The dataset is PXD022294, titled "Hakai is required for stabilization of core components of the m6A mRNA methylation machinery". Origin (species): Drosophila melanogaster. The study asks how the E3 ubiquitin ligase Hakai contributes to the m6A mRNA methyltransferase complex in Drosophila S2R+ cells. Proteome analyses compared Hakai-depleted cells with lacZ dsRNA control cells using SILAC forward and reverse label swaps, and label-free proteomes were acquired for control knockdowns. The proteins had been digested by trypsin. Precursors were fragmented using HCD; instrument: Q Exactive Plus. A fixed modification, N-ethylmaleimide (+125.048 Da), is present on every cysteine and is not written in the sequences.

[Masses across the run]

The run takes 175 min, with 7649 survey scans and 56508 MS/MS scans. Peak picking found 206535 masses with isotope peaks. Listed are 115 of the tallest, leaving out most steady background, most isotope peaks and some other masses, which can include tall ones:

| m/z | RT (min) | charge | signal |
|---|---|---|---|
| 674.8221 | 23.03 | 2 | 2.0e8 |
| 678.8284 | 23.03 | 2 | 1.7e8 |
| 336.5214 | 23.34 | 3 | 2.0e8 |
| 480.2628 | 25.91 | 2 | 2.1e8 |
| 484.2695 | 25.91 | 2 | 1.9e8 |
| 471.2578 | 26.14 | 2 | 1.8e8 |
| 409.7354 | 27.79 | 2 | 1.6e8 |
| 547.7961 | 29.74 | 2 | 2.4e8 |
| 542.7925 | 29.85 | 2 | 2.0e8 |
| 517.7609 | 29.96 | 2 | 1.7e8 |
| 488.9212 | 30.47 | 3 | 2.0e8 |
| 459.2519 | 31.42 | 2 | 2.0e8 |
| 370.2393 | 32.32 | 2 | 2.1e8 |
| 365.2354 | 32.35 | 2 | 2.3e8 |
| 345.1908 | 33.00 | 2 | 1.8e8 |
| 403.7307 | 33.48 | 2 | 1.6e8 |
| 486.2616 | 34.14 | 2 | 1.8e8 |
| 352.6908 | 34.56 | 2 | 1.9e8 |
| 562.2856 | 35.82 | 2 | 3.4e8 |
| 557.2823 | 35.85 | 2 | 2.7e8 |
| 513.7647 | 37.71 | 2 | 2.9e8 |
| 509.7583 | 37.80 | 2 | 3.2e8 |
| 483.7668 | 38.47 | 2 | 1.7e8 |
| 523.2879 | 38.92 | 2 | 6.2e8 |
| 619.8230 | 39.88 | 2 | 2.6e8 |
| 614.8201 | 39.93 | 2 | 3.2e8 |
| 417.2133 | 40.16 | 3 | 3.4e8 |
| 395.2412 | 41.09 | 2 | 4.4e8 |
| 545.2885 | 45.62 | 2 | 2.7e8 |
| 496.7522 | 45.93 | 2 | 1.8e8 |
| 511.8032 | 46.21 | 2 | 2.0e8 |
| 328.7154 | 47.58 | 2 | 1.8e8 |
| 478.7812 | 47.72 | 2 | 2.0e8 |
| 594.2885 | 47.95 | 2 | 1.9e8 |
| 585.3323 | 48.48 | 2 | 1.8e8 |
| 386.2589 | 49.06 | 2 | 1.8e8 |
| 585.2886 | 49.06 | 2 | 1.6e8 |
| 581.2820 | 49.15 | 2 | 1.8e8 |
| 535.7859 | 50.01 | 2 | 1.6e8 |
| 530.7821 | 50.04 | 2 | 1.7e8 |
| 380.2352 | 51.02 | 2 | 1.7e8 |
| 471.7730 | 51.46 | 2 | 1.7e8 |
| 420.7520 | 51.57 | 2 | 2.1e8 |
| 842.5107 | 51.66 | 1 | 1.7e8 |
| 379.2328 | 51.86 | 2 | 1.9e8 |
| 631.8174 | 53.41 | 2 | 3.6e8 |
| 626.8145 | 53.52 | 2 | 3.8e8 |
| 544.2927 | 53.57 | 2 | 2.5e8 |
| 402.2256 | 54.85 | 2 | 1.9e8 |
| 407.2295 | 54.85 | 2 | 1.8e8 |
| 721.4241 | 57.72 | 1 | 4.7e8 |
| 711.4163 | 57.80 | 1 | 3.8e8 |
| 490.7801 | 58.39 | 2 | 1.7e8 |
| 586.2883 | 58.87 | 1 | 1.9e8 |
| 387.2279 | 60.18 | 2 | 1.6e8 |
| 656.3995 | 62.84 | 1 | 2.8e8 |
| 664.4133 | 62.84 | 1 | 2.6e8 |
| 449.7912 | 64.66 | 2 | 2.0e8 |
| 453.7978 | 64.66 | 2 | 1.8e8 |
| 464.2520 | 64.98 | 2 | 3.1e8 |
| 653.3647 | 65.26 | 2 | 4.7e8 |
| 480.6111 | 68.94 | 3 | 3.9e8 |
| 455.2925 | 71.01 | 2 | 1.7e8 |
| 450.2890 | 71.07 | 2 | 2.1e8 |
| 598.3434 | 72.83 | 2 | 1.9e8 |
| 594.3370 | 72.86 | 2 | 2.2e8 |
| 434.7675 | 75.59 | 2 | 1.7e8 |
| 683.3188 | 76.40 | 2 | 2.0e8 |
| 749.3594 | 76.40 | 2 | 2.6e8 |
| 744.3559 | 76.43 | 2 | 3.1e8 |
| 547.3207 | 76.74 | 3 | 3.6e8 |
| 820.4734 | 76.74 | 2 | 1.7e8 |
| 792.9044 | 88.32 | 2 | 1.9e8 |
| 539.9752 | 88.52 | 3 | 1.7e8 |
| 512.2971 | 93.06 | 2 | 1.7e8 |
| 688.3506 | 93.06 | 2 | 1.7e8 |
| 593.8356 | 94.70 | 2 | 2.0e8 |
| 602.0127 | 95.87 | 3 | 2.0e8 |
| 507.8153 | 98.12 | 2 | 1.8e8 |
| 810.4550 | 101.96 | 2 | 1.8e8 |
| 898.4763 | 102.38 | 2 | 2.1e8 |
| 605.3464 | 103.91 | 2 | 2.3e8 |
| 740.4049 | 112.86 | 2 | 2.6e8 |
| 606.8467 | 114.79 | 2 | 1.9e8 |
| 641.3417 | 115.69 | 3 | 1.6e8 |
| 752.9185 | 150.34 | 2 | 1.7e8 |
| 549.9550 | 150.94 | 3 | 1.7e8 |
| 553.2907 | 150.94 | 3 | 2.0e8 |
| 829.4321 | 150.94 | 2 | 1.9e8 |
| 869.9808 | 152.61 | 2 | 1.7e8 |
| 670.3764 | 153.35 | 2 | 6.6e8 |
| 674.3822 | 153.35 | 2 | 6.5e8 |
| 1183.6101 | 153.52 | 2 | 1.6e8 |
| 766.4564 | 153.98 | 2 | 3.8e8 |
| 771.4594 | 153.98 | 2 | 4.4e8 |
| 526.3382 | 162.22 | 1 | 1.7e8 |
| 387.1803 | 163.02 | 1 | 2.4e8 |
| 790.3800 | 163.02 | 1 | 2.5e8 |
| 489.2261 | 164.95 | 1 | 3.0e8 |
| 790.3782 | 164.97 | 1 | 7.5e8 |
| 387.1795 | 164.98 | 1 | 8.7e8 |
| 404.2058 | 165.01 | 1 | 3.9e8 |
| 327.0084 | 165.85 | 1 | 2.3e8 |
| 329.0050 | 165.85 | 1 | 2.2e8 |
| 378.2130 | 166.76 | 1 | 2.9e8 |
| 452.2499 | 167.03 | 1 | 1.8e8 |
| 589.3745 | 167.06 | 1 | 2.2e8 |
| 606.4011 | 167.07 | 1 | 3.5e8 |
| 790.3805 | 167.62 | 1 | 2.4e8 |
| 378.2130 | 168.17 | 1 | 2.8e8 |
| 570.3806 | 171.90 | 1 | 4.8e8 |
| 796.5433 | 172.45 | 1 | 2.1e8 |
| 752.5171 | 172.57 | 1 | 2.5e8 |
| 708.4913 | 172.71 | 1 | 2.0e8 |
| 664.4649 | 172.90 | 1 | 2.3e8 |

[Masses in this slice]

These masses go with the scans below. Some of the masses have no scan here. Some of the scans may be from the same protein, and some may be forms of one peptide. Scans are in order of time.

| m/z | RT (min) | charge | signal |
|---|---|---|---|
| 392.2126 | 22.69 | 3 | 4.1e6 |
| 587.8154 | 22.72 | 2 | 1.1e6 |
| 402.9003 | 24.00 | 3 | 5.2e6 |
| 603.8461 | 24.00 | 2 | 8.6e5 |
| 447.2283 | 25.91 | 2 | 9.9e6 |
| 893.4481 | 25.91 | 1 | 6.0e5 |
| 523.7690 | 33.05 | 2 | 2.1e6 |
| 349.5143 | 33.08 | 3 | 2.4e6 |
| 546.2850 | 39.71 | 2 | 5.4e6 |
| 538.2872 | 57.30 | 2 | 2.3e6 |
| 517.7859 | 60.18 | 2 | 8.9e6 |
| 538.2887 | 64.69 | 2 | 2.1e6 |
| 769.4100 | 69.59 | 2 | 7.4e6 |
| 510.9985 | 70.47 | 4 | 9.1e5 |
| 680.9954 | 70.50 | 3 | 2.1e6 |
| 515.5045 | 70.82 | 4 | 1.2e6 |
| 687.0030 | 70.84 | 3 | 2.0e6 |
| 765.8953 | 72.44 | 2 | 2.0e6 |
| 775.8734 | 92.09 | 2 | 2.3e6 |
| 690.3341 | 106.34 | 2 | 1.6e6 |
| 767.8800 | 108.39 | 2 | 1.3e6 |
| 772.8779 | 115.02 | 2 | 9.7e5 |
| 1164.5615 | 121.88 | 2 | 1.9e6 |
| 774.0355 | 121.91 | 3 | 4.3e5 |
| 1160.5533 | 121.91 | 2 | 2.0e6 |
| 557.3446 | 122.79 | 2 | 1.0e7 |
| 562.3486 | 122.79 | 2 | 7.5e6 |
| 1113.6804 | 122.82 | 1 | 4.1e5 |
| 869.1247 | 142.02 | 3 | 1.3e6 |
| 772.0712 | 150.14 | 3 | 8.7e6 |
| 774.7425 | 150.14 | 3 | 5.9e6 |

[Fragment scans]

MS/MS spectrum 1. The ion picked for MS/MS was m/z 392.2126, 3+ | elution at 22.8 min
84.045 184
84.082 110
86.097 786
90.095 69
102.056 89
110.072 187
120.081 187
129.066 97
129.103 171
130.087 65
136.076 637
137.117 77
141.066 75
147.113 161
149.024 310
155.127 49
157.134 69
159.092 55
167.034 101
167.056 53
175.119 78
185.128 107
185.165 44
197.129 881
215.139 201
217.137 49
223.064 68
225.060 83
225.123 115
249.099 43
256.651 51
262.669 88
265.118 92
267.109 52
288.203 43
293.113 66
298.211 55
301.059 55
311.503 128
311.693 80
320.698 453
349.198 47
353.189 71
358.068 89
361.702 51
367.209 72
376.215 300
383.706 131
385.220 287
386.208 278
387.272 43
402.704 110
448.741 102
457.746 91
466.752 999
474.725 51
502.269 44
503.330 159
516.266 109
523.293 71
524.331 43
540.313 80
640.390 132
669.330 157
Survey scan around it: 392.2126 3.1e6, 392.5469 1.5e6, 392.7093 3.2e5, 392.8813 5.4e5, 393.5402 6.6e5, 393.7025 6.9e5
Leading candidate: ELYEHSLRK (0.99)
Protein: Acyl-coenzyme A oxidase 1 (Acox1, Q7KML2)
Assignments:
147.113	y1+
503.330	y4+
640.390	y5+
320.698	y5++
385.220	y6++
466.752	y7++
311.503	y7+++
523.293	y8++
349.198	y8+++
129.103	y1-H2O+
130.087	y1-NH3+
311.693	y5-H2O++
376.215	y6-H2O++
457.746	y7-H2O++
225.123	b2-H2O+
102.056	a1+
215.139	a2+
386.208	precursor-H2O+++
249.099	int(EH-H2O)
265.118	int(YE-CO)
267.109	int(EH)
293.113	int(YE)
84.045	E-H2O immonium
84.082	K-NH3 immonium
86.097	L/I immonium
110.072	H immonium
136.076	Y immonium

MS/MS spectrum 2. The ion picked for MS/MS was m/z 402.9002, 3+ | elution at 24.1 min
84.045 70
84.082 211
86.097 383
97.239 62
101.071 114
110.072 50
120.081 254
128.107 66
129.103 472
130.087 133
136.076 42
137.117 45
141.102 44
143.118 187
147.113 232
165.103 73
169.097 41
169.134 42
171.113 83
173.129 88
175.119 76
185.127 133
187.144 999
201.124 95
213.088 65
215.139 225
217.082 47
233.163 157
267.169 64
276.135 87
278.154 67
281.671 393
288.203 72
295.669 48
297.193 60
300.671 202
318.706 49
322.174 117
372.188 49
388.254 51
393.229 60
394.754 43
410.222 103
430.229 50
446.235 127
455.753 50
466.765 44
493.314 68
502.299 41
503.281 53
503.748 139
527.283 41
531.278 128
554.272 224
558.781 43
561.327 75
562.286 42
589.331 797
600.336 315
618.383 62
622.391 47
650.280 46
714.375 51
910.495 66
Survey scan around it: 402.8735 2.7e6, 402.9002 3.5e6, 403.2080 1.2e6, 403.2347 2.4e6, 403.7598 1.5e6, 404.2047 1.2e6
Leading candidate: PAKPVNPDLQK (0.99)
Protein: Acyl-coenzyme A oxidase 1 (Acox1, Q7KML2)
Assignments:
147.113	y1+
388.254	y3+
503.281	y4+
600.336	y5+
300.671	y5++
714.375	y6+
910.495	y8+
455.753	y8++
169.097	b2+
297.193	b3+
493.314	b5+
410.222	b8++
466.765	b9++
129.103	y1-H2O+
130.087	y1-NH3+
295.669	b6-NH3++
141.102	a2+
84.045	Q-NH3 immonium
84.082	K-NH3 immonium
86.097	L/I immonium
101.071	Q immonium

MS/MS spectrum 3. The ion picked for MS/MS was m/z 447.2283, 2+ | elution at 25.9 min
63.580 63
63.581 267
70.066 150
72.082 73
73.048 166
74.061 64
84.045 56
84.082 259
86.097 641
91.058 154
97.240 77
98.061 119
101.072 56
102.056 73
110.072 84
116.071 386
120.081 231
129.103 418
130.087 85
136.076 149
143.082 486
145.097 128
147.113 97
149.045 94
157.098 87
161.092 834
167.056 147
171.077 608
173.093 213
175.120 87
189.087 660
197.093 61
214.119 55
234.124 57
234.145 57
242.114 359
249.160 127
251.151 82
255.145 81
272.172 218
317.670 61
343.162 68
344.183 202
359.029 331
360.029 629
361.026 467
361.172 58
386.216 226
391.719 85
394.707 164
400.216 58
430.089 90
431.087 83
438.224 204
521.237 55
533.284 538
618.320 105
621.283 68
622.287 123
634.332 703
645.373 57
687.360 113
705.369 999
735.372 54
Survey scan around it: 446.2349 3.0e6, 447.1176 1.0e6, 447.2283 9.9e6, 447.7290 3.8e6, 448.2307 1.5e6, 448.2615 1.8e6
Leading candidate: STATFNPR (0.99)
Protein: Acyl-coenzyme A oxidase 1 (Acox1, Q7KML2)
Assignments:
175.120	y1+
272.172	y2+
386.216	y3+
533.284	y4+
634.332	y5+
317.670	y5++
705.369	y6+
189.087	b2+
361.172	b4+
622.287	b6+
255.145	y2-NH3+
687.360	y6-H2O+
344.183	y6-H2O++
394.707	y7-H2O++
171.077	b2-H2O+
242.114	b3-H2O+
343.162	b4-H2O+
161.092	a2+
438.224	precursor-H2O++
145.097	int(TA-CO)
173.093	int(TA)
70.066	P immonium
74.061	T immonium
120.081	F immonium

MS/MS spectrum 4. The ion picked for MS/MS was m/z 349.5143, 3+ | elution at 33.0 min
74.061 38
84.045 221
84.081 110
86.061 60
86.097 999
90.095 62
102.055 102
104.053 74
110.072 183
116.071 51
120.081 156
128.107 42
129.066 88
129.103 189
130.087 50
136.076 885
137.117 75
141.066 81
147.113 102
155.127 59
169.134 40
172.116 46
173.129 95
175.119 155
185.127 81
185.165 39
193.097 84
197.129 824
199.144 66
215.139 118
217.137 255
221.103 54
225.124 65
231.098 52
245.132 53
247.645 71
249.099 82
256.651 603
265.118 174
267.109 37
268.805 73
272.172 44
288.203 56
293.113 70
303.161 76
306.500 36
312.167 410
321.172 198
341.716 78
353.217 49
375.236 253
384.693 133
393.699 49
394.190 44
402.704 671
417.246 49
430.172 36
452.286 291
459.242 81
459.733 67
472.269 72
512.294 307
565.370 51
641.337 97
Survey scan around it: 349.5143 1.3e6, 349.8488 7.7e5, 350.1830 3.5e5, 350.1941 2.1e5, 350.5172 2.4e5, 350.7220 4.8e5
Relative to scan 1, the neutral mass is about 128.09 Da lighter. Shifted by that mass, divided by the ion's charge: that scan's y4+ to 375.236 (y3+ here), y5+ to 512.294 (y4+ here), y5++ to 256.651 (y4++ here), y6++ to 321.172 (y5++ here), y7++ to 402.704 (y6++ here).
Leading candidate: ELYEHSLR (0.99)
Protein: Acyl-coenzyme A oxidase 1 (Acox1, Q7KML2)
Assignments:
175.119	y1+
288.203	y2+
375.236	y3+
512.294	y4+
256.651	y4++
641.337	y5+
321.172	y5++
402.704	y6++
268.805	y6+++
459.242	y7++
306.500	y7+++
247.645	y4-H2O++
312.167	y5-H2O++
393.699	y6-H2O++
394.190	y6-NH3++
225.124	b2-H2O+
102.055	a1+
215.139	a2+
249.099	int(EH-H2O)
265.118	int(YE-CO)
267.109	int(EH)
293.113	int(YE)
430.172	int(YEH)
84.045	E-H2O immonium
86.097	L/I immonium
110.072	H immonium
136.076	Y immonium

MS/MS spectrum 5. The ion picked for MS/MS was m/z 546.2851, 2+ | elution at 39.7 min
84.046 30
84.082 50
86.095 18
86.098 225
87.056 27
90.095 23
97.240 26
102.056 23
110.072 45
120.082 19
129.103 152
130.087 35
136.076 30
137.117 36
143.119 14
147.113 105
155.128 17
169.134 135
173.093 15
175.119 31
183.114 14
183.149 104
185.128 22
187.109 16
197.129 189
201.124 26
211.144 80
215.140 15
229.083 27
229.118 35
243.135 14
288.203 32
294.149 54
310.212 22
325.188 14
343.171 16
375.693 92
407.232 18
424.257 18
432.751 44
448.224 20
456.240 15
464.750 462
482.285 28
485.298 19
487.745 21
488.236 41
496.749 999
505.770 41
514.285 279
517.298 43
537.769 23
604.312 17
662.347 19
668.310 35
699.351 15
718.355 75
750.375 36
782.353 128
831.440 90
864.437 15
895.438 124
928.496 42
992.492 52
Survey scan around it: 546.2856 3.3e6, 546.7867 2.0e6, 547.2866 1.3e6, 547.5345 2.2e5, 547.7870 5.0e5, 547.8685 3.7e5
Leading candidate: VPLNNM(ox)LM(ox)K (0.99)
Protein: Acyl-coenzyme A oxidase 1 (Acox1, Q7KML2)
Assignments:
147.113	y1+
294.149	y2+
407.232	y3+
668.310	y5+
782.353	y6+
895.438	y7+
448.224	y7++
992.492	y8+
496.749	y8++
197.129	b2+
310.212	b3+
424.257	b4+
129.103	y1-H2O+
130.087	y1-NH3+
604.312	y5-CH4SO+
718.355	y6-CH4SO+
831.440	y7-CH4SO+
928.496	y8-CH4SO+
464.750	y8-CH4SO++
488.236	y8-NH3++
169.134	a2+
514.285	precursor-CH4SO++
537.769	precursor-NH3++
183.149	int(PL-CO)
211.144	int(PL)
325.188	int(PLN)
699.351	int(PLNNM(ox)L)
84.082	K-NH3 immonium
86.098	L/I immonium
87.056	N immonium

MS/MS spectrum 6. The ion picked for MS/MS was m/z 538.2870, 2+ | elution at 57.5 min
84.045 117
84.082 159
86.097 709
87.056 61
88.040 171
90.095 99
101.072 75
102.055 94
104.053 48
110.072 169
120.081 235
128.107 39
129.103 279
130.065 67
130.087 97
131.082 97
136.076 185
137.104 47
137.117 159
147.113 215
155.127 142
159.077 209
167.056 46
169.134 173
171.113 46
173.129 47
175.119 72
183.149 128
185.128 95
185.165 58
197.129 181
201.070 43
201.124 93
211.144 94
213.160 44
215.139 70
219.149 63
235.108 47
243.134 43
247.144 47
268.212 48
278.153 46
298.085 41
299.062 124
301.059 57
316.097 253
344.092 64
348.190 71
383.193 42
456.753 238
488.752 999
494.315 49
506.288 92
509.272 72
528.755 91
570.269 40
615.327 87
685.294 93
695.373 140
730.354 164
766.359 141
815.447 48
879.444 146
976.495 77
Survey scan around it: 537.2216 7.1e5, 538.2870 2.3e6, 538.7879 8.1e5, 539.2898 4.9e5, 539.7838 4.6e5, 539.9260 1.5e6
Relative to scan 5, the neutral mass is about 16.00 Da lighter. The peaks in common include scan 5's b2+ and y1+. Moved by the same mass, divided by the ion's charge: that scan's y2+ to 278.153, y6+ to 766.359, y7+ to 879.444, y8+ to 976.495, y8++ to 488.752.
Leading candidate: VPLNNM(ox)LMK (0.95)
Protein: Acyl-coenzyme A oxidase 1 (Acox1, Q7KML2)
Assignments:
147.113	y1+
278.153	y2+
766.359	y6+
879.444	y7+
976.495	y8+
488.752	y8++
197.129	b2+
129.103	y1-H2O+
130.087	y1-NH3+
815.447	y7-CH4SO+
456.753	y8-CH4SO++
169.134	a2+
506.288	precursor-CH4SO++
84.082	K-NH3 immonium
86.097	L/I immonium
87.056	N immonium
104.053	M immonium

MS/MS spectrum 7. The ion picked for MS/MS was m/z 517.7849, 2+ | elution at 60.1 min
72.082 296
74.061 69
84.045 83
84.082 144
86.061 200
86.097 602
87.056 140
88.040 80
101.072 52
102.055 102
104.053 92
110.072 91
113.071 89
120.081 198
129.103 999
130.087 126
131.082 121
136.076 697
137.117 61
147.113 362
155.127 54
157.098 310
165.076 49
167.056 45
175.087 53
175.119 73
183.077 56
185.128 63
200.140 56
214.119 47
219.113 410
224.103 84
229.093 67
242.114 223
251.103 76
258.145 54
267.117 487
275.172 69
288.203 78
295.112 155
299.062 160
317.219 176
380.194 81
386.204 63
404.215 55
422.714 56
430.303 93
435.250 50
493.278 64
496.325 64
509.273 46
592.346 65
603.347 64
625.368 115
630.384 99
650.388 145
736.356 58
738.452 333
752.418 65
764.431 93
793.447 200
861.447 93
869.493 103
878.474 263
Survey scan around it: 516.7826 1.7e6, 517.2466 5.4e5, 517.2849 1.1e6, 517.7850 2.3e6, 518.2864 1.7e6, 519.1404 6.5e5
Leading candidate: GVNNGYLGLK (0.99)
Protein: Acyl-coenzyme A oxidase 1 (Acox1, Q7KML2)
Assignments:
147.113	y1+
317.219	y3+
430.303	y4+
650.388	y6+
764.431	y7+
878.474	y8+
157.098	b2+
130.087	y1-NH3+
861.447	y8-NH3+
129.103	a2+
509.273	precursor-NH3++
214.119	int(VN)
229.093	int(NN)
72.082	V immonium
84.082	K-NH3 immonium
86.097	L/I immonium
87.056	N immonium
136.076	Y immonium

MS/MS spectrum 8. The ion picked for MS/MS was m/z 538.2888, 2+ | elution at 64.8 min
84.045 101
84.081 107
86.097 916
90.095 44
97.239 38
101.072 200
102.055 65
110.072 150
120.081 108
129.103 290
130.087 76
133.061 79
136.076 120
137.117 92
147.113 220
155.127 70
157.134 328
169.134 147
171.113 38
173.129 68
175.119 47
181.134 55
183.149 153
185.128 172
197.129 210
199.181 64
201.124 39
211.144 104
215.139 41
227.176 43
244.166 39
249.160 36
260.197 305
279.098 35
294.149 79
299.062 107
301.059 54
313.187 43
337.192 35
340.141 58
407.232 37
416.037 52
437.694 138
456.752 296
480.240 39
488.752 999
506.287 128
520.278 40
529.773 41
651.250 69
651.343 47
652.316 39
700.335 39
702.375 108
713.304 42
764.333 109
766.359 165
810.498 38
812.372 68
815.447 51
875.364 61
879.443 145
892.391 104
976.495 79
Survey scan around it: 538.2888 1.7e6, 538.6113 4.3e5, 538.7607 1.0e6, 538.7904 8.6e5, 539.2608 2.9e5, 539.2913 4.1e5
Same precursor as scan 6, but 7 min later. A modification may sit on another residue here, which would move the fragments between the two sites. Recurring here: that scan's b2+, y1+, y6+, y7+, y8+ and y8++.
Leading candidate: VPLNNMLM(ox)K (0.98)
Protein: Acyl-coenzyme A oxidase 1 (Acox1, Q7KML2)
Assignments:
147.113	y1+
294.149	y2+
407.232	y3+
652.316	y5+
766.359	y6+
879.443	y7+
976.495	y8+
488.752	y8++
197.129	b2+
129.103	y1-H2O+
130.087	y1-NH3+
815.447	y7-CH4SO+
456.752	y8-CH4SO++
480.240	y8-NH3++
169.134	a2+
506.287	precursor-CH4SO++
529.773	precursor-NH3++
183.149	int(PL-CO)
211.144	int(PL)
84.081	K-NH3 immonium
86.097	L/I immonium
Probable co-eluting peptide: ALQLCM(ox)EK, charge 2, m/z 538.76; its peaks: b2+ 185.128, b3+ 313.187, y4+ 651.250, y5+ 764.333, y6+ 892.391

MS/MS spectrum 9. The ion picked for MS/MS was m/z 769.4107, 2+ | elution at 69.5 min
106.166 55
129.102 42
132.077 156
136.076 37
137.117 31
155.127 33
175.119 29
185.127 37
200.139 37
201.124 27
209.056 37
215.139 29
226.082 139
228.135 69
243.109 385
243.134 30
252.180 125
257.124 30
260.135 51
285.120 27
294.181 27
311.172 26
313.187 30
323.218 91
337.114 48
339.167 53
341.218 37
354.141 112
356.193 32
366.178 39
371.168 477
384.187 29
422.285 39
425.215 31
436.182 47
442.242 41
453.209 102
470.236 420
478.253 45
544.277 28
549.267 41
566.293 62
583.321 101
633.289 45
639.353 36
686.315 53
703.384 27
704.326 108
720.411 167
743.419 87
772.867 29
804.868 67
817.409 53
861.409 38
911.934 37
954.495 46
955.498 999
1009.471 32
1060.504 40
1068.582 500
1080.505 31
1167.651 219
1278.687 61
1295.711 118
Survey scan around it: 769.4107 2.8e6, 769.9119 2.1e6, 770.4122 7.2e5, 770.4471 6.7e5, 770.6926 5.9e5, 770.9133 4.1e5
Leading candidate: NQQVLPDGTYVAPK(+8) (0.99)
Protein: Acyl-coenzyme A oxidase 1 (Acox1, Q7KML2)
Assignments:
155.127	y1+
252.180	y2+
323.218	y3+
422.285	y4+
743.419	y7+
955.498	y9+
478.253	y9++
1068.582	y10+
1167.651	y11+
1295.711	y12+
243.109	b2+
371.168	b3+
470.236	b4+
583.321	b5+
137.117	y1-H2O+
1278.687	y12-NH3+
639.353	y12-H2O++
703.384	y13-H2O++
226.082	b2-NH3+
354.141	b3-NH3+
453.209	b4-NH3+
566.293	b5-NH3+
442.242	a4+
200.139	int(QV-CO)
228.135	int(QV)
257.124	int(QQ)
341.218	int(QVL)
356.193	int(QQV)
633.289	int(PDGTYV)
136.076	Y immonium

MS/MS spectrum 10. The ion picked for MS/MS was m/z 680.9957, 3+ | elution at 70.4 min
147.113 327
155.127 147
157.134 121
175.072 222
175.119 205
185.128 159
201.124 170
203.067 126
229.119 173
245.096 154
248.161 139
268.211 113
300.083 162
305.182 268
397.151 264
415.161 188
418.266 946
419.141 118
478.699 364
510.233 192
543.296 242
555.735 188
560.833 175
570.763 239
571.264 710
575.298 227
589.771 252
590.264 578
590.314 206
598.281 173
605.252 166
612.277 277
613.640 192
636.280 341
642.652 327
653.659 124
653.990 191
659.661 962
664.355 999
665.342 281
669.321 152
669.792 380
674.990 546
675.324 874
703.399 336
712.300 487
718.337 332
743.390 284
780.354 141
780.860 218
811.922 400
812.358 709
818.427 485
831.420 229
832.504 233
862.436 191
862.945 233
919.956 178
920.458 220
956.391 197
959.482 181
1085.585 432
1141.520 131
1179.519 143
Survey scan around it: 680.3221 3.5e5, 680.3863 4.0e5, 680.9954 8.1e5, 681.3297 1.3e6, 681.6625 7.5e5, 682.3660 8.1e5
Leading candidate: DSDTHRPM(ox)PGIDIGDIGTK (0.99)
Protein: Acyl-coenzyme A oxidase 1 (Acox1, Q7KML2)
Assignments:
147.113	y1+
248.161	y2+
305.182	y3+
418.266	y4+
590.314	y6+
703.399	y7+
818.427	y8+
1085.585	y11+
543.296	y11++
665.342	y13++
743.390	y14++
811.922	y15++
862.436	y16++
575.298	y16+++
919.956	y17++
613.640	y17+++
642.652	y18+++
203.067	b2+
419.141	b4+
712.300	b6+
956.391	b8+
478.699	b8++
555.735	b10++
612.277	b11++
669.792	b12++
812.358	b15++
201.124	y4-NH3++
300.083	b3-H2O+
175.072	a2+
659.661	precursor-CH4SO+++
674.990	precursor-H2O+++
675.324	precursor-NH3+++
229.119	int(ID)
245.096	int(PM(ox))
862.945	y16++ isotope
920.458	y17++ isotope

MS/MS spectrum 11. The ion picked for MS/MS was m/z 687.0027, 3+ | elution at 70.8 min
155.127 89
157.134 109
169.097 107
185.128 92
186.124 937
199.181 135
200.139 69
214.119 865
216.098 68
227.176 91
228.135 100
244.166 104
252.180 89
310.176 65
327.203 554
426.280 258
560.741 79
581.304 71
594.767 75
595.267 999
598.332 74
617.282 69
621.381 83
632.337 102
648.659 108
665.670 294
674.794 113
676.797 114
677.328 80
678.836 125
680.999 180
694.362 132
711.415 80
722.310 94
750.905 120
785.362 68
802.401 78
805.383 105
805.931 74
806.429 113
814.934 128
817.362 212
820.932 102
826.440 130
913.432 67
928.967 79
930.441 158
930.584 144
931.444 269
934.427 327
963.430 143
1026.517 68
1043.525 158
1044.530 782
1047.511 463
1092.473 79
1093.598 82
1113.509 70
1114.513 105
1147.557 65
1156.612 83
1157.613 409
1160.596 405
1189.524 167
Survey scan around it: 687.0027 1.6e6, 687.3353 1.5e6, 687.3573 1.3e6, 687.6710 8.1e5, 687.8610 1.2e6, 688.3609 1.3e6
Compared with scan 10, the neutral mass is about 18.02 Da heavier. Moved by the same mass, divided by the ion's charge: scan 10's y15++ to 820.932, y17++ to 928.967, y18+++ to 648.659.
Leading candidate: DSDTHR(+10)PM(ox)PGIDIGDIGTK(+8) (0.90)
Protein: Acyl-coenzyme A oxidase 1 (Acox1, Q7KML2)
Assignments:
155.127	y1+
426.280	y4+
598.332	y6+
711.415	y7+
826.440	y8+
1093.598	y11+
820.932	y15++
928.967	y17++
648.659	y18+++
722.310	b6+
560.741	b10++
617.282	b11++
674.794	b12++
817.362	b15++
581.304	y6-NH3+
665.670	precursor-CH4SO+++
680.999	precursor-H2O+++

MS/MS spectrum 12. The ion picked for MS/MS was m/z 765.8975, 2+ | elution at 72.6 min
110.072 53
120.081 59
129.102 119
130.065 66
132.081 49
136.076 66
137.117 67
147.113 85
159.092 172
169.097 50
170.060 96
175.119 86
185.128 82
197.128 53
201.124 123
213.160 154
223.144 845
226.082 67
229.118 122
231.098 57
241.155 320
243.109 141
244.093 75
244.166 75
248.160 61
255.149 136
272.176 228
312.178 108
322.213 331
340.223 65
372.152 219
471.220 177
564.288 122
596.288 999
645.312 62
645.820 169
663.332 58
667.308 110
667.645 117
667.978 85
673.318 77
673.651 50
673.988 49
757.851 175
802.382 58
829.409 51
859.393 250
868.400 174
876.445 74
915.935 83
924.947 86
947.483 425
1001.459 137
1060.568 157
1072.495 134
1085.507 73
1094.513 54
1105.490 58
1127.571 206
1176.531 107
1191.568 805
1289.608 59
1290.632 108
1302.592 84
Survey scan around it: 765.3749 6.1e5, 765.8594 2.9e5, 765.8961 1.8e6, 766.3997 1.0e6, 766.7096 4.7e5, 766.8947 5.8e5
Leading candidate: NQQ(deam)VLPDGTYVAPK (0.50); alternatively N(deam)QQVLPDGTYVAPK (0.20); alternatively NQ(deam)QVLPDGTYVAPK (0.10)
These differ only in where the modification sits.
Protein: Acyl-coenzyme A oxidase 1 (Acox1, Q7KML2), if the peptide is right
Assignments for the first candidate:
147.113	y1+
244.166	y2+
947.483	y9+
1060.568	y10+
243.109	b2+
372.152	b3+
471.220	b4+
129.102	y1-H2O+
226.082	b2-NH3+
136.076	Y immonium

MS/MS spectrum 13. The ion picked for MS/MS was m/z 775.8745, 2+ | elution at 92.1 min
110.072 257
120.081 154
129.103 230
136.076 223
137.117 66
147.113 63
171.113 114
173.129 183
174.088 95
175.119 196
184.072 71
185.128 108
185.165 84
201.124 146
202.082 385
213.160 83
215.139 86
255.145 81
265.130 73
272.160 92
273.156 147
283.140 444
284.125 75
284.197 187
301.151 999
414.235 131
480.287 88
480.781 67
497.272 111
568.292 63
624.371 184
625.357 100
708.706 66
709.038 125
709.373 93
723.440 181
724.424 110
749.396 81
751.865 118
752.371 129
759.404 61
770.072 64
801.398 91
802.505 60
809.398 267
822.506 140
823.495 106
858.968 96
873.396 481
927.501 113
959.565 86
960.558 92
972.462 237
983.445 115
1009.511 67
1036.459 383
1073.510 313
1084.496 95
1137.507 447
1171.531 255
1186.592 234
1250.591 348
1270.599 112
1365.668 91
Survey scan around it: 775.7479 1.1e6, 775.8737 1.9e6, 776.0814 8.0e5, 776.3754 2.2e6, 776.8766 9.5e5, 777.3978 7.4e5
Leading candidate: NSVLTYGTM(ox)M(ox)FVR (0.99)
Protein: Acyl-coenzyme A oxidase 1 (Acox1, Q7KML2)
Assignments:
175.119	y1+
568.292	y4+
873.396	y7+
1036.459	y8+
1137.507	y9+
1250.591	y10+
202.082	b2+
301.151	b3+
414.235	b4+
983.445	b9+
809.398	y7-CH4SO+
972.462	y8-CH4SO+
1073.510	y9-CH4SO+
1186.592	y10-CH4SO+
184.072	b2-H2O+
283.140	b3-H2O+
284.125	b3-NH3+
497.272	b5-H2O+
174.088	a2+
273.156	a3+
185.165	int(VL-CO)
213.160	int(VL)
215.139	int(LT)
120.081	F immonium
136.076	Y immonium

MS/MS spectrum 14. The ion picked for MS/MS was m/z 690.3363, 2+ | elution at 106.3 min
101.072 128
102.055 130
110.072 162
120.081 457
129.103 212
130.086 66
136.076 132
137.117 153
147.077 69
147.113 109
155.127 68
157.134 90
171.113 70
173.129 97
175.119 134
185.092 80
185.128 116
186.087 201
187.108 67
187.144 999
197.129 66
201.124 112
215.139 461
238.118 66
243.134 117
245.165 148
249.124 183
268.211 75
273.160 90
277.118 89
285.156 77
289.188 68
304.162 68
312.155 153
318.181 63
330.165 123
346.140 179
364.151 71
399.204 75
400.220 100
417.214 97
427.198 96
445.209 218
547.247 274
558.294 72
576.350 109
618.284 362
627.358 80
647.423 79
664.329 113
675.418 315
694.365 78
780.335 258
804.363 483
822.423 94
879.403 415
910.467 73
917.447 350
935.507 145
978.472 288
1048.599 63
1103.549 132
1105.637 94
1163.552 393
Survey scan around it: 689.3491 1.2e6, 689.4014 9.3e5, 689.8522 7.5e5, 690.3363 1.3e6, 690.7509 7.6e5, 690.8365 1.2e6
Leading candidate: EFSVLWAGGEER (0.99)
Protein: Acyl-coenzyme A oxidase 1 (Acox1, Q7KML2)
Assignments:
175.119	y1+
304.162	y2+
547.247	y5+
618.284	y6+
804.363	y7+
917.447	y8+
1103.549	y10+
277.118	b2+
364.151	b3+
346.140	b3-H2O+
445.209	b4-H2O+
558.294	b5-H2O+
102.055	a1+
249.124	a2+
186.087	int(AGG)
120.081	F immonium
Probable co-eluting peptide: TLGQVVCFTER, charge 2, m/z 689.35; its peaks: b2+ 215.139, b4+ 400.220, y5+ 780.335, y6+ 879.403, y7+ 978.472, y9+ 1163.552

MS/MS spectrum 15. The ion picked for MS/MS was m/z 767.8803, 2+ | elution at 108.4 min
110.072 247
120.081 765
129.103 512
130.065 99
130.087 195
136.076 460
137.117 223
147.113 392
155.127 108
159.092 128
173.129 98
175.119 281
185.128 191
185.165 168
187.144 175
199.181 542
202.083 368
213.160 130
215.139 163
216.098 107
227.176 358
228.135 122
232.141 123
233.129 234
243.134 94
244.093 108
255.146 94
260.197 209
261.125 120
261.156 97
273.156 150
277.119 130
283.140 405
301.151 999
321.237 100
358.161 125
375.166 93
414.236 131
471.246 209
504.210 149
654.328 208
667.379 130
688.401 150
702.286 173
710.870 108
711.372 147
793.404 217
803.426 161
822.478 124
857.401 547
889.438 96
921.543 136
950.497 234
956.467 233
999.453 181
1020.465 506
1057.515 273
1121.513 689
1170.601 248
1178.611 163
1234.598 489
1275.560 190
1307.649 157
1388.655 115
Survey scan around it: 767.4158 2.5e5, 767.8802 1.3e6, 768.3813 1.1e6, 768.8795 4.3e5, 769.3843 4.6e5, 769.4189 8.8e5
Leading candidate: NSVLTYGTM(ox)MFVR (0.45); alternatively NSVLTYGTMM(ox)FVR (0.45)
These differ only in where the modification sits.
Protein: Acyl-coenzyme A oxidase 1 (Acox1, Q7KML2)
Assignments for the first candidate:
175.119	y1+
857.401	y7+
1020.465	y8+
1121.513	y9+
1234.598	y10+
202.083	b2+
301.151	b3+
414.236	b4+
793.404	y7-CH4SO+
956.467	y8-CH4SO+
1057.515	y9-CH4SO+
1170.601	y10-CH4SO+
283.140	b3-H2O+
273.156	a3+
120.081	F immonium
136.076	Y immonium

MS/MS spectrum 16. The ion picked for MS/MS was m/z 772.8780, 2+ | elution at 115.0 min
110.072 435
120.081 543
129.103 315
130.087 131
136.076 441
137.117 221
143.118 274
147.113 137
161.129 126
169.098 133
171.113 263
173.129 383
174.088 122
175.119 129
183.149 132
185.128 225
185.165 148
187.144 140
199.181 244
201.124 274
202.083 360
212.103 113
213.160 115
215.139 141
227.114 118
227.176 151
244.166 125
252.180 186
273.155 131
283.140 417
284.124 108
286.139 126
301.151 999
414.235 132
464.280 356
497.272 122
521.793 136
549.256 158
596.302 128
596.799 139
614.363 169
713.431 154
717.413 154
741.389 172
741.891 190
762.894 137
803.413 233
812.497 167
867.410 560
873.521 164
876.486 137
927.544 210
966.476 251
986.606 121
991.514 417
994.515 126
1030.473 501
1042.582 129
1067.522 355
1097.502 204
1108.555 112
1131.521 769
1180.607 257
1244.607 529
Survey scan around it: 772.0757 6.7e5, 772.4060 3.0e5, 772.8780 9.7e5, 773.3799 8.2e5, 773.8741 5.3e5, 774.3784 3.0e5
Compared with scan 13, the neutral mass is about 5.99 Da lighter. Shared peaks include scan 13's b2+, b3+ and b4+. Shifted by that mass: that scan's y7+ to 867.410, y8+ to 1030.473, y9+ to 1131.521, y10+ to 1244.607.
Leading candidate: NSVLTYGTM(ox)MFVR(+10) (0.50); alternatively NSVLTYGTMM(ox)FVR(+10) (0.45)
These differ only in where the modification sits.
Protein: Acyl-coenzyme A oxidase 1 (Acox1, Q7KML2)
Assignments for the first candidate:
185.128	y1+
867.410	y7+
1030.473	y8+
1131.521	y9+
1244.607	y10+
202.083	b2+
301.151	b3+
414.235	b4+
803.413	y7-CH4SO+
966.476	y8-CH4SO+
1067.522	y9-CH4SO+
1180.607	y10-CH4SO+
283.140	b3-H2O+
284.124	b3-NH3+
497.272	b5-H2O+
174.088	a2+
273.155	a3+
120.081	F immonium
136.076	Y immonium

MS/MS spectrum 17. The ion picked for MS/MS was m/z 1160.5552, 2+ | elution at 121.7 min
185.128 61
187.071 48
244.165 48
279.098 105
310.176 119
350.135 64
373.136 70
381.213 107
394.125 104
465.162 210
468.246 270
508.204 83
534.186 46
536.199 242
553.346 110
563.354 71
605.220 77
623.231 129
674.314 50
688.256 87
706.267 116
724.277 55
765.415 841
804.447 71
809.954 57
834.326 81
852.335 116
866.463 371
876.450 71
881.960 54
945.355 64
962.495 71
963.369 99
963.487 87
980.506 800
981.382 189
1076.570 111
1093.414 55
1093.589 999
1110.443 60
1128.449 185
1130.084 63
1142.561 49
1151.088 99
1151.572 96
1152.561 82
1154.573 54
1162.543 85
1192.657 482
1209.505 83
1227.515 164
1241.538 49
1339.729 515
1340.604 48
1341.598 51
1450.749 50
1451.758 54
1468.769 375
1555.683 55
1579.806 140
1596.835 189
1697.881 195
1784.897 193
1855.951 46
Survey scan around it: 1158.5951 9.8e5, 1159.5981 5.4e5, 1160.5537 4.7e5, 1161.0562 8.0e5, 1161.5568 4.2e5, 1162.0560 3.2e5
Leading candidate: ADYDASTQEFVINTPSLSAYK (0.99)
Protein: Acyl-coenzyme A oxidase 1 (Acox1, Q7KML2)
Assignments:
310.176	y2+
381.213	y3+
468.246	y4+
765.415	y7+
866.463	y8+
980.506	y9+
1093.589	y10+
1192.657	y11+
1339.729	y12+
1468.769	y13+
1596.835	y14+
1697.881	y15+
1784.897	y16+
1855.951	y17+
187.071	b2+
350.135	b3+
465.162	b4+
536.199	b5+
623.231	b6+
724.277	b7+
852.335	b8+
981.382	b9+
1128.449	b10+
1227.515	b11+
1340.604	b12+
1555.683	b14+
962.495	y9-H2O+
963.487	y9-NH3+
1076.570	y10-NH3+
1450.749	y13-H2O+
1579.806	y14-NH3+
605.220	b6-H2O+
706.267	b7-H2O+
834.326	b8-H2O+
963.369	b9-H2O+
1110.443	b10-H2O+
1209.505	b11-H2O+
508.204	a5+
279.098	int(DY)
394.125	int(DYD)
1341.598	b12+ isotope
1451.758	y13-H2O+ isotope

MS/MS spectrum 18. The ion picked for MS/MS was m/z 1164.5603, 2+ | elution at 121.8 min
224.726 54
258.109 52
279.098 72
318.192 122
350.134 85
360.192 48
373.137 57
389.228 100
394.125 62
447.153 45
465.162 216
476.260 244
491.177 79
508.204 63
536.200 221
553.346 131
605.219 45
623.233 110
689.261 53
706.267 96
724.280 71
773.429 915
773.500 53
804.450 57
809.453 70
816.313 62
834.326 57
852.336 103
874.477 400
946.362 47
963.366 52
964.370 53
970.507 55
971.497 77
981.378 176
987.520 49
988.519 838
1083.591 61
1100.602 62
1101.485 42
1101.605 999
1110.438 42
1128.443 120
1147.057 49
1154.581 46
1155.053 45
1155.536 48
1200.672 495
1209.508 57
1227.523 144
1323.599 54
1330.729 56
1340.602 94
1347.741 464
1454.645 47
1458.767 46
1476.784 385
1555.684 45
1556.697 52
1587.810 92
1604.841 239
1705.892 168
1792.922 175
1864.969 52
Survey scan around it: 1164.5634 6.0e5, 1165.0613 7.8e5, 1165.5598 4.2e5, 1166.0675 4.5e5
Against scan 17, this peptide measures about 8.01 Da heavier. Recurring here: that scan's b6+, b7+, b8+, b9+, b10+, b11+, b12+ and b14+. Shifted by that mass: that scan's y2+ to 318.192, y3+ to 389.228, y4+ to 476.260, y7+ to 773.429, y8+ to 874.477.
Leading candidate: ADYDASTQEFVINTPSLSAYK(+8) (0.99)
Protein: Acyl-coenzyme A oxidase 1 (Acox1, Q7KML2)
Assignments:
318.192	y2+
389.228	y3+
476.260	y4+
773.429	y7+
874.477	y8+
988.519	y9+
1101.605	y10+
1200.672	y11+
1347.741	y12+
1476.784	y13+
1604.841	y14+
1705.892	y15+
1792.922	y16+
350.134	b3+
465.162	b4+
536.200	b5+
623.233	b6+
724.280	b7+
852.336	b8+
981.378	b9+
1128.443	b10+
1227.523	b11+
1340.602	b12+
1454.645	b13+
1555.684	b14+
970.507	y9-H2O+
971.497	y9-NH3+
1083.591	y10-H2O+
1458.767	y13-H2O+
1587.810	y14-NH3+
447.153	b4-H2O+
605.219	b6-H2O+
706.267	b7-H2O+
834.326	b8-H2O+
963.366	b9-H2O+
1110.438	b10-H2O+
1209.508	b11-H2O+
508.204	a5+
258.109	int(QE)
279.098	int(DY)
394.125	int(DYD)
964.370	b9-H2O+ isotope
1556.697	b14+ isotope

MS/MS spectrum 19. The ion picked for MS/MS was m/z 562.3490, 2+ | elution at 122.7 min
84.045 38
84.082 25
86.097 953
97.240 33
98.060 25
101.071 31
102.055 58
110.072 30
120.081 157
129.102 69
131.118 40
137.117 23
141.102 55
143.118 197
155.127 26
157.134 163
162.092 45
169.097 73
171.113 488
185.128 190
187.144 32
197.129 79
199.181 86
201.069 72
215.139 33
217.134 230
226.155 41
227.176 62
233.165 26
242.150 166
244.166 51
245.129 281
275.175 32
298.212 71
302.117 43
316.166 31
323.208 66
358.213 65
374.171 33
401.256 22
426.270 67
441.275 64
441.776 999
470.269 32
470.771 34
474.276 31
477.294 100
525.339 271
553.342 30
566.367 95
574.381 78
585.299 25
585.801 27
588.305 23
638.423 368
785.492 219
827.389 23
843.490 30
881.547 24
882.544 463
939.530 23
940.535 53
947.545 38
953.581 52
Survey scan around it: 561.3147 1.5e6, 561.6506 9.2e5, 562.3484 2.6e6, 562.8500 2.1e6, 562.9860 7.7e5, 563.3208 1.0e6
Leading candidate: GLAPFIVQLR(+10) (0.99)
Protein: Acyl-coenzyme A oxidase 1 (Acox1, Q7KML2)
Assignments:
185.128	y1+
298.212	y2+
426.270	y3+
525.339	y4+
638.423	y5+
785.492	y6+
882.544	y7+
441.776	y7++
953.581	y8+
477.294	y8++
171.113	b2+
242.150	b3+
143.118	a2+
553.342	precursor-H2O++
141.102	int(AP-CO)
169.097	int(AP)
217.134	int(PF-CO)
245.129	int(PF)
316.166	int(APF)
358.213	int(PFI)
84.045	Q-NH3 immonium
86.097	L/I immonium
101.071	Q immonium
120.081	F immonium

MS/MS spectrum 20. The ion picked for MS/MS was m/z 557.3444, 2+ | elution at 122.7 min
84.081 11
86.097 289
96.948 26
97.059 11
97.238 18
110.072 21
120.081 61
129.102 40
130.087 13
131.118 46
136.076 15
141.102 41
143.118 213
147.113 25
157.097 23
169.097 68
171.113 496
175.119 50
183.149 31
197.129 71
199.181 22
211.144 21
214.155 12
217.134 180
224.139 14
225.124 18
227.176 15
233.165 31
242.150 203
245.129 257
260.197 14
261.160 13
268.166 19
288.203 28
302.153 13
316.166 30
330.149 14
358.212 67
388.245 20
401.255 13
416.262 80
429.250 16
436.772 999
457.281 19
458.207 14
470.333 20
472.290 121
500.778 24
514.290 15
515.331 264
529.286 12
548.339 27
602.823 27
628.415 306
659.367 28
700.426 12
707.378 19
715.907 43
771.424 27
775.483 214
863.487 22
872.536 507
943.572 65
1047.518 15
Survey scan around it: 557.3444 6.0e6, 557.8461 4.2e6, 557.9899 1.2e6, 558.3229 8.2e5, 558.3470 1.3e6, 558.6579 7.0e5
Against scan 19, the neutral mass is about 10.01 Da lighter. Shared peaks include scan 19's b2+ and b3+. Moved by the same mass: that scan's y1+ to 175.119, y2+ to 288.203, y3+ to 416.262, y4+ to 515.331, y5+ to 628.415.
Leading candidate: GLAPFIVQLR (0.99)
Protein: Acyl-coenzyme A oxidase 1 (Acox1, Q7KML2)
Assignments:
175.119	y1+
288.203	y2+
416.262	y3+
515.331	y4+
628.415	y5+
775.483	y6+
388.245	y6++
872.536	y7+
436.772	y7++
943.572	y8+
472.290	y8++
171.113	b2+
242.150	b3+
224.139	b3-H2O+
143.118	a2+
214.155	a3+
548.339	precursor-H2O++
141.102	int(AP-CO)
169.097	int(AP)
217.134	int(PF-CO)
233.165	int(FI-CO)
245.129	int(PF)
261.160	int(FI)
316.166	int(APF)
358.212	int(PFI)
429.250	int(LAPF)
457.281	int(PFIV)
86.097	L/I immonium
120.081	F immonium

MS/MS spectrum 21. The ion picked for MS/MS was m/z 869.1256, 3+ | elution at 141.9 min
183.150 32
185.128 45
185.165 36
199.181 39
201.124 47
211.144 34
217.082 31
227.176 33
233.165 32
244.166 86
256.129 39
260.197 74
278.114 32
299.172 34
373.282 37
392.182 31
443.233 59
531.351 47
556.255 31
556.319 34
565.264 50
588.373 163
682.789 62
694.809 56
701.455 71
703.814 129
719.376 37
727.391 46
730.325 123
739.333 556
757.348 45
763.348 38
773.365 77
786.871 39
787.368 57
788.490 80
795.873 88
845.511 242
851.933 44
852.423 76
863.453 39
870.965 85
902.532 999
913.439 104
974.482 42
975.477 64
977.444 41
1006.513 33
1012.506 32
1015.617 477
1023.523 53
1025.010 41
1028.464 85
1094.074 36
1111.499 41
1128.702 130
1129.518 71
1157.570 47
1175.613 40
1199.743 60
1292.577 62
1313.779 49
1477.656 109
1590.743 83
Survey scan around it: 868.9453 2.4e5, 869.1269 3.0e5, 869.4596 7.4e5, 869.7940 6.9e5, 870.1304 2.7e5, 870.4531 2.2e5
Leading candidate: LRADGEDGVDTYNALLGGSLGSAILK (0.99)
Protein: Acyl-coenzyme A oxidase 1 (Acox1, Q7KML2)
Assignments:
260.197	y2+
373.282	y3+
531.351	y5+
588.373	y6+
701.455	y7+
788.490	y8+
845.511	y9+
902.532	y10+
1015.617	y11+
1128.702	y12+
1199.743	y13+
1313.779	y14+
757.348	b7+
913.439	b9+
1028.464	b10+
1129.518	b11+
565.264	b11++
1292.577	b12+
703.814	b13++
1477.656	b14+
739.333	b14++
1590.743	b15+
795.873	b15++
852.423	b16++
1111.499	b11-H2O+
556.255	b11-H2O++
694.809	b13-H2O++
730.325	b14-H2O++
786.871	b15-H2O++
787.368	b15-NH3++
863.453	precursor-NH3+++
185.128	int(AL)
199.181	int(LL-CO)
201.124	int(SL)
217.082	int(DT)
227.176	int(LL)
278.114	int(YN)
299.172	int(NAL)

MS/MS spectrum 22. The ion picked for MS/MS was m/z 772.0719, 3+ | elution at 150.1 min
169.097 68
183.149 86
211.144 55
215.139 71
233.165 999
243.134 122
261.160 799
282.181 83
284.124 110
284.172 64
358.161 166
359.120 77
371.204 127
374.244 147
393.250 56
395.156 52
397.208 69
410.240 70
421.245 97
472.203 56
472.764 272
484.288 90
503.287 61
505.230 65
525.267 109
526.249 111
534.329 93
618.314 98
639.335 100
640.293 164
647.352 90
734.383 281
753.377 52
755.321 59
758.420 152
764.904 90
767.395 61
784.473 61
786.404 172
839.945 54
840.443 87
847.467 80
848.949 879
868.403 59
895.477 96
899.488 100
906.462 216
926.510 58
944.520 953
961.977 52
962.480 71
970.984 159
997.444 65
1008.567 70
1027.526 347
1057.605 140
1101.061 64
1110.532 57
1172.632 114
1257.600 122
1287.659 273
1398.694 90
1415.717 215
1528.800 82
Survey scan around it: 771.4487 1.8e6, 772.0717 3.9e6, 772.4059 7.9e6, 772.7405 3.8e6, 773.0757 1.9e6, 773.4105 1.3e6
Leading candidate: LFLEDPALQDDLPISYLSHK (0.99)
Protein: Acyl-coenzyme A oxidase 1 (Acox1, Q7KML2)
Assignments:
284.172	y2+
371.204	y3+
484.288	y4+
647.352	y5+
734.383	y6+
847.467	y7+
944.520	y8+
472.764	y8++
1057.605	y9+
1172.632	y10+
1287.659	y11+
1415.717	y12+
1528.800	y13+
764.904	y13++
848.949	y15++
906.462	y16++
970.984	y17++
1101.061	y19++
261.160	b2+
374.244	b3+
503.287	b4+
618.314	b5+
786.404	b7+
899.488	b8+
1257.600	b11+
926.510	y8-H2O+
1398.694	y12-NH3+
839.945	y15-H2O++
840.443	y15-NH3++
961.977	y17-H2O++
962.480	y17-NH3++
233.165	a2+
169.097	int(PA)
183.149	int(LP-CO)
211.144	int(LP)
215.139	int(LE-CO)
243.134	int(LE)
282.181	int(PAL)
284.124	int(DPA)
358.161	int(LED)
359.120	int(QDD)
397.208	int(DPAL)
410.240	int(PALQ)
472.203	int(LQDD)
505.230	int(FLED)
525.267	int(PALQD)
640.293	int(PALQDD)

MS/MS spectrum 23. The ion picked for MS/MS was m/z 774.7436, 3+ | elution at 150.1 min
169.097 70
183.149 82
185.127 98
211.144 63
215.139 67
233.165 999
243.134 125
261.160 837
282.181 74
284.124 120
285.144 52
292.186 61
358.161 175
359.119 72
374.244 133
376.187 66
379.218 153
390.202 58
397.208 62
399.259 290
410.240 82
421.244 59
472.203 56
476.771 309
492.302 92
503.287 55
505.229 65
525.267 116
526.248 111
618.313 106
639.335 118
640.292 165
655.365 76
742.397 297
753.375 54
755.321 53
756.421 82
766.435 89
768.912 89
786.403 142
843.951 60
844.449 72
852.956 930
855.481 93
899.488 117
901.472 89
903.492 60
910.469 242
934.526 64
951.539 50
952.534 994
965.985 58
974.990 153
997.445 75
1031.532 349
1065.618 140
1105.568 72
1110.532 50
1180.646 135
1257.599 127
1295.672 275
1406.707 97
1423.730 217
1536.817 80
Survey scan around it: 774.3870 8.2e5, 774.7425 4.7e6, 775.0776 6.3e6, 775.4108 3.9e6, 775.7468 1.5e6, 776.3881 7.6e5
Compared with scan 22, the neutral mass is about 8.02 Da heavier. The peaks in common include scan 22's b2+, b3+, b4+, b5+, b7+, b8+ and b11+. Shifted by that mass: that scan's y2+ to 292.186, y3+ to 379.218, y4+ to 492.302, y5+ to 655.365, y6+ to 742.397.
Leading candidate: LFLEDPALQDDLPISYLSHK(+8) (0.99)
Protein: Acyl-coenzyme A oxidase 1 (Acox1, Q7KML2)
Assignments:
292.186	y2+
379.218	y3+
492.302	y4+
655.365	y5+
742.397	y6+
855.481	y7+
952.534	y8+
476.771	y8++
1065.618	y9+
1180.646	y10+
1295.672	y11+
1423.730	y12+
1536.817	y13+
768.912	y13++
852.956	y15++
910.469	y16++
974.990	y17++
1031.532	y18++
261.160	b2+
374.244	b3+
503.287	b4+
618.313	b5+
786.403	b7+
899.488	b8+
1257.599	b11+
934.526	y8-H2O+
639.335	y11-H2O++
1406.707	y12-NH3+
843.951	y15-H2O++
844.449	y15-NH3++
901.472	y16-H2O++
965.985	y17-H2O++
233.165	a2+
169.097	int(PA)
183.149	int(LP-CO)
185.127	int(AL)
211.144	int(LP)
215.139	int(LE-CO)
243.134	int(LE)
282.181	int(PAL)
284.124	int(DPA)
358.161	int(LED)
359.119	int(QDD)
390.202	int(FLE)
397.208	int(DPAL)
410.240	int(PALQ)
472.203	int(LQDD)
505.229	int(FLED)
525.267	int(PALQD)
640.292	int(PALQDD)

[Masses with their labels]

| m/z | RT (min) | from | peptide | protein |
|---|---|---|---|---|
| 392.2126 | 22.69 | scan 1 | ELYEHSLRK | Acox1 |
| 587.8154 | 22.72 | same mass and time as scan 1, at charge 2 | ELYEHSLRK | Acox1 |
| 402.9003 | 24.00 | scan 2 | PAKPVNPDLQK | Acox1 |
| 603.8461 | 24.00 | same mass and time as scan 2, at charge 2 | PAKPVNPDLQK | Acox1 |
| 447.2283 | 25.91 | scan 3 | STATFNPR | Acox1 |
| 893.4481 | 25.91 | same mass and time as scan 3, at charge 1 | STATFNPR | Acox1 |
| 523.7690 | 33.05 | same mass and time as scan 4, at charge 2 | ELYEHSLR | Acox1 |
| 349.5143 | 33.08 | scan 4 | ELYEHSLR | Acox1 |
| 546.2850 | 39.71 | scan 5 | VPLNNM(ox)LM(ox)K | Acox1 |
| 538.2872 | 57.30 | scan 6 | VPLNNM(ox)LMK | Acox1 |
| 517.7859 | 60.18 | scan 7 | GVNNGYLGLK | Acox1 |
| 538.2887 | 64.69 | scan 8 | VPLNNMLM(ox)K | Acox1 |
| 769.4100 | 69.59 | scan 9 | NQQVLPDGTYVAPK(+8) | Acox1 |
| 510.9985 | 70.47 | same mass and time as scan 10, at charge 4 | DSDTHRPM(ox)PGIDIGDIGTK | Acox1 |
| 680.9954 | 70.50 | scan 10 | DSDTHRPM(ox)PGIDIGDIGTK | Acox1 |
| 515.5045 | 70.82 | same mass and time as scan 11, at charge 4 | DSDTHR(+10)PM(ox)PGIDIGDIGTK(+8) | Acox1 |
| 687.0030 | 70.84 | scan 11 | DSDTHR(+10)PM(ox)PGIDIGDIGTK(+8) | Acox1 |
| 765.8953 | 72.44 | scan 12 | NQQ(deam)VLPDGTYVAPK (uncertain) | Acox1, if the peptide is right |
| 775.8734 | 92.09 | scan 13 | NSVLTYGTM(ox)M(ox)FVR | Acox1 |
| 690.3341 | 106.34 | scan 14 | EFSVLWAGGEER | Acox1 |
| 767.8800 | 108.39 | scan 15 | NSVLTYGTM(ox)MFVR (site uncertain) | Acox1 |
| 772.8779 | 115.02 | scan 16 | NSVLTYGTM(ox)MFVR(+10) (site uncertain) | Acox1 |
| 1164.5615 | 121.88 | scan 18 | ADYDASTQEFVINTPSLSAYK(+8) | Acox1 |
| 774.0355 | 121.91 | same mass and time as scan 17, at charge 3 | ADYDASTQEFVINTPSLSAYK | Acox1 |
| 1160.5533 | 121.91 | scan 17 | ADYDASTQEFVINTPSLSAYK | Acox1 |
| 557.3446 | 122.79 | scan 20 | GLAPFIVQLR | Acox1 |
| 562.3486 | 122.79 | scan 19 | GLAPFIVQLR(+10) | Acox1 |
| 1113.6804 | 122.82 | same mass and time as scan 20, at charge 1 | GLAPFIVQLR | Acox1 |
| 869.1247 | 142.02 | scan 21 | LRADGEDGVDTYNALLGGSLGSAILK | Acox1 |
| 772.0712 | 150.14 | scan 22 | LFLEDPALQDDLPISYLSHK | Acox1 |
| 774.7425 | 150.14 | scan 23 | LFLEDPALQDDLPISYLSHK(+8) | Acox1 |

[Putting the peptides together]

- Scans 1, 2, 3, 4, 5, 6, 7, 8, 9, 10, 11, 13, 14, 15, 16, 17, 18, 19, 20, 21, 22 and 23: 14 peptides of Acyl-coenzyme A oxidase 1 (Acox1, Q7KML2). These scans cover residues 2-12, 15-34, 44-72, 83-108, 167-187, 214-242, 247-256 and 260-295 of its 669 residues. Scan 12 may belong here too.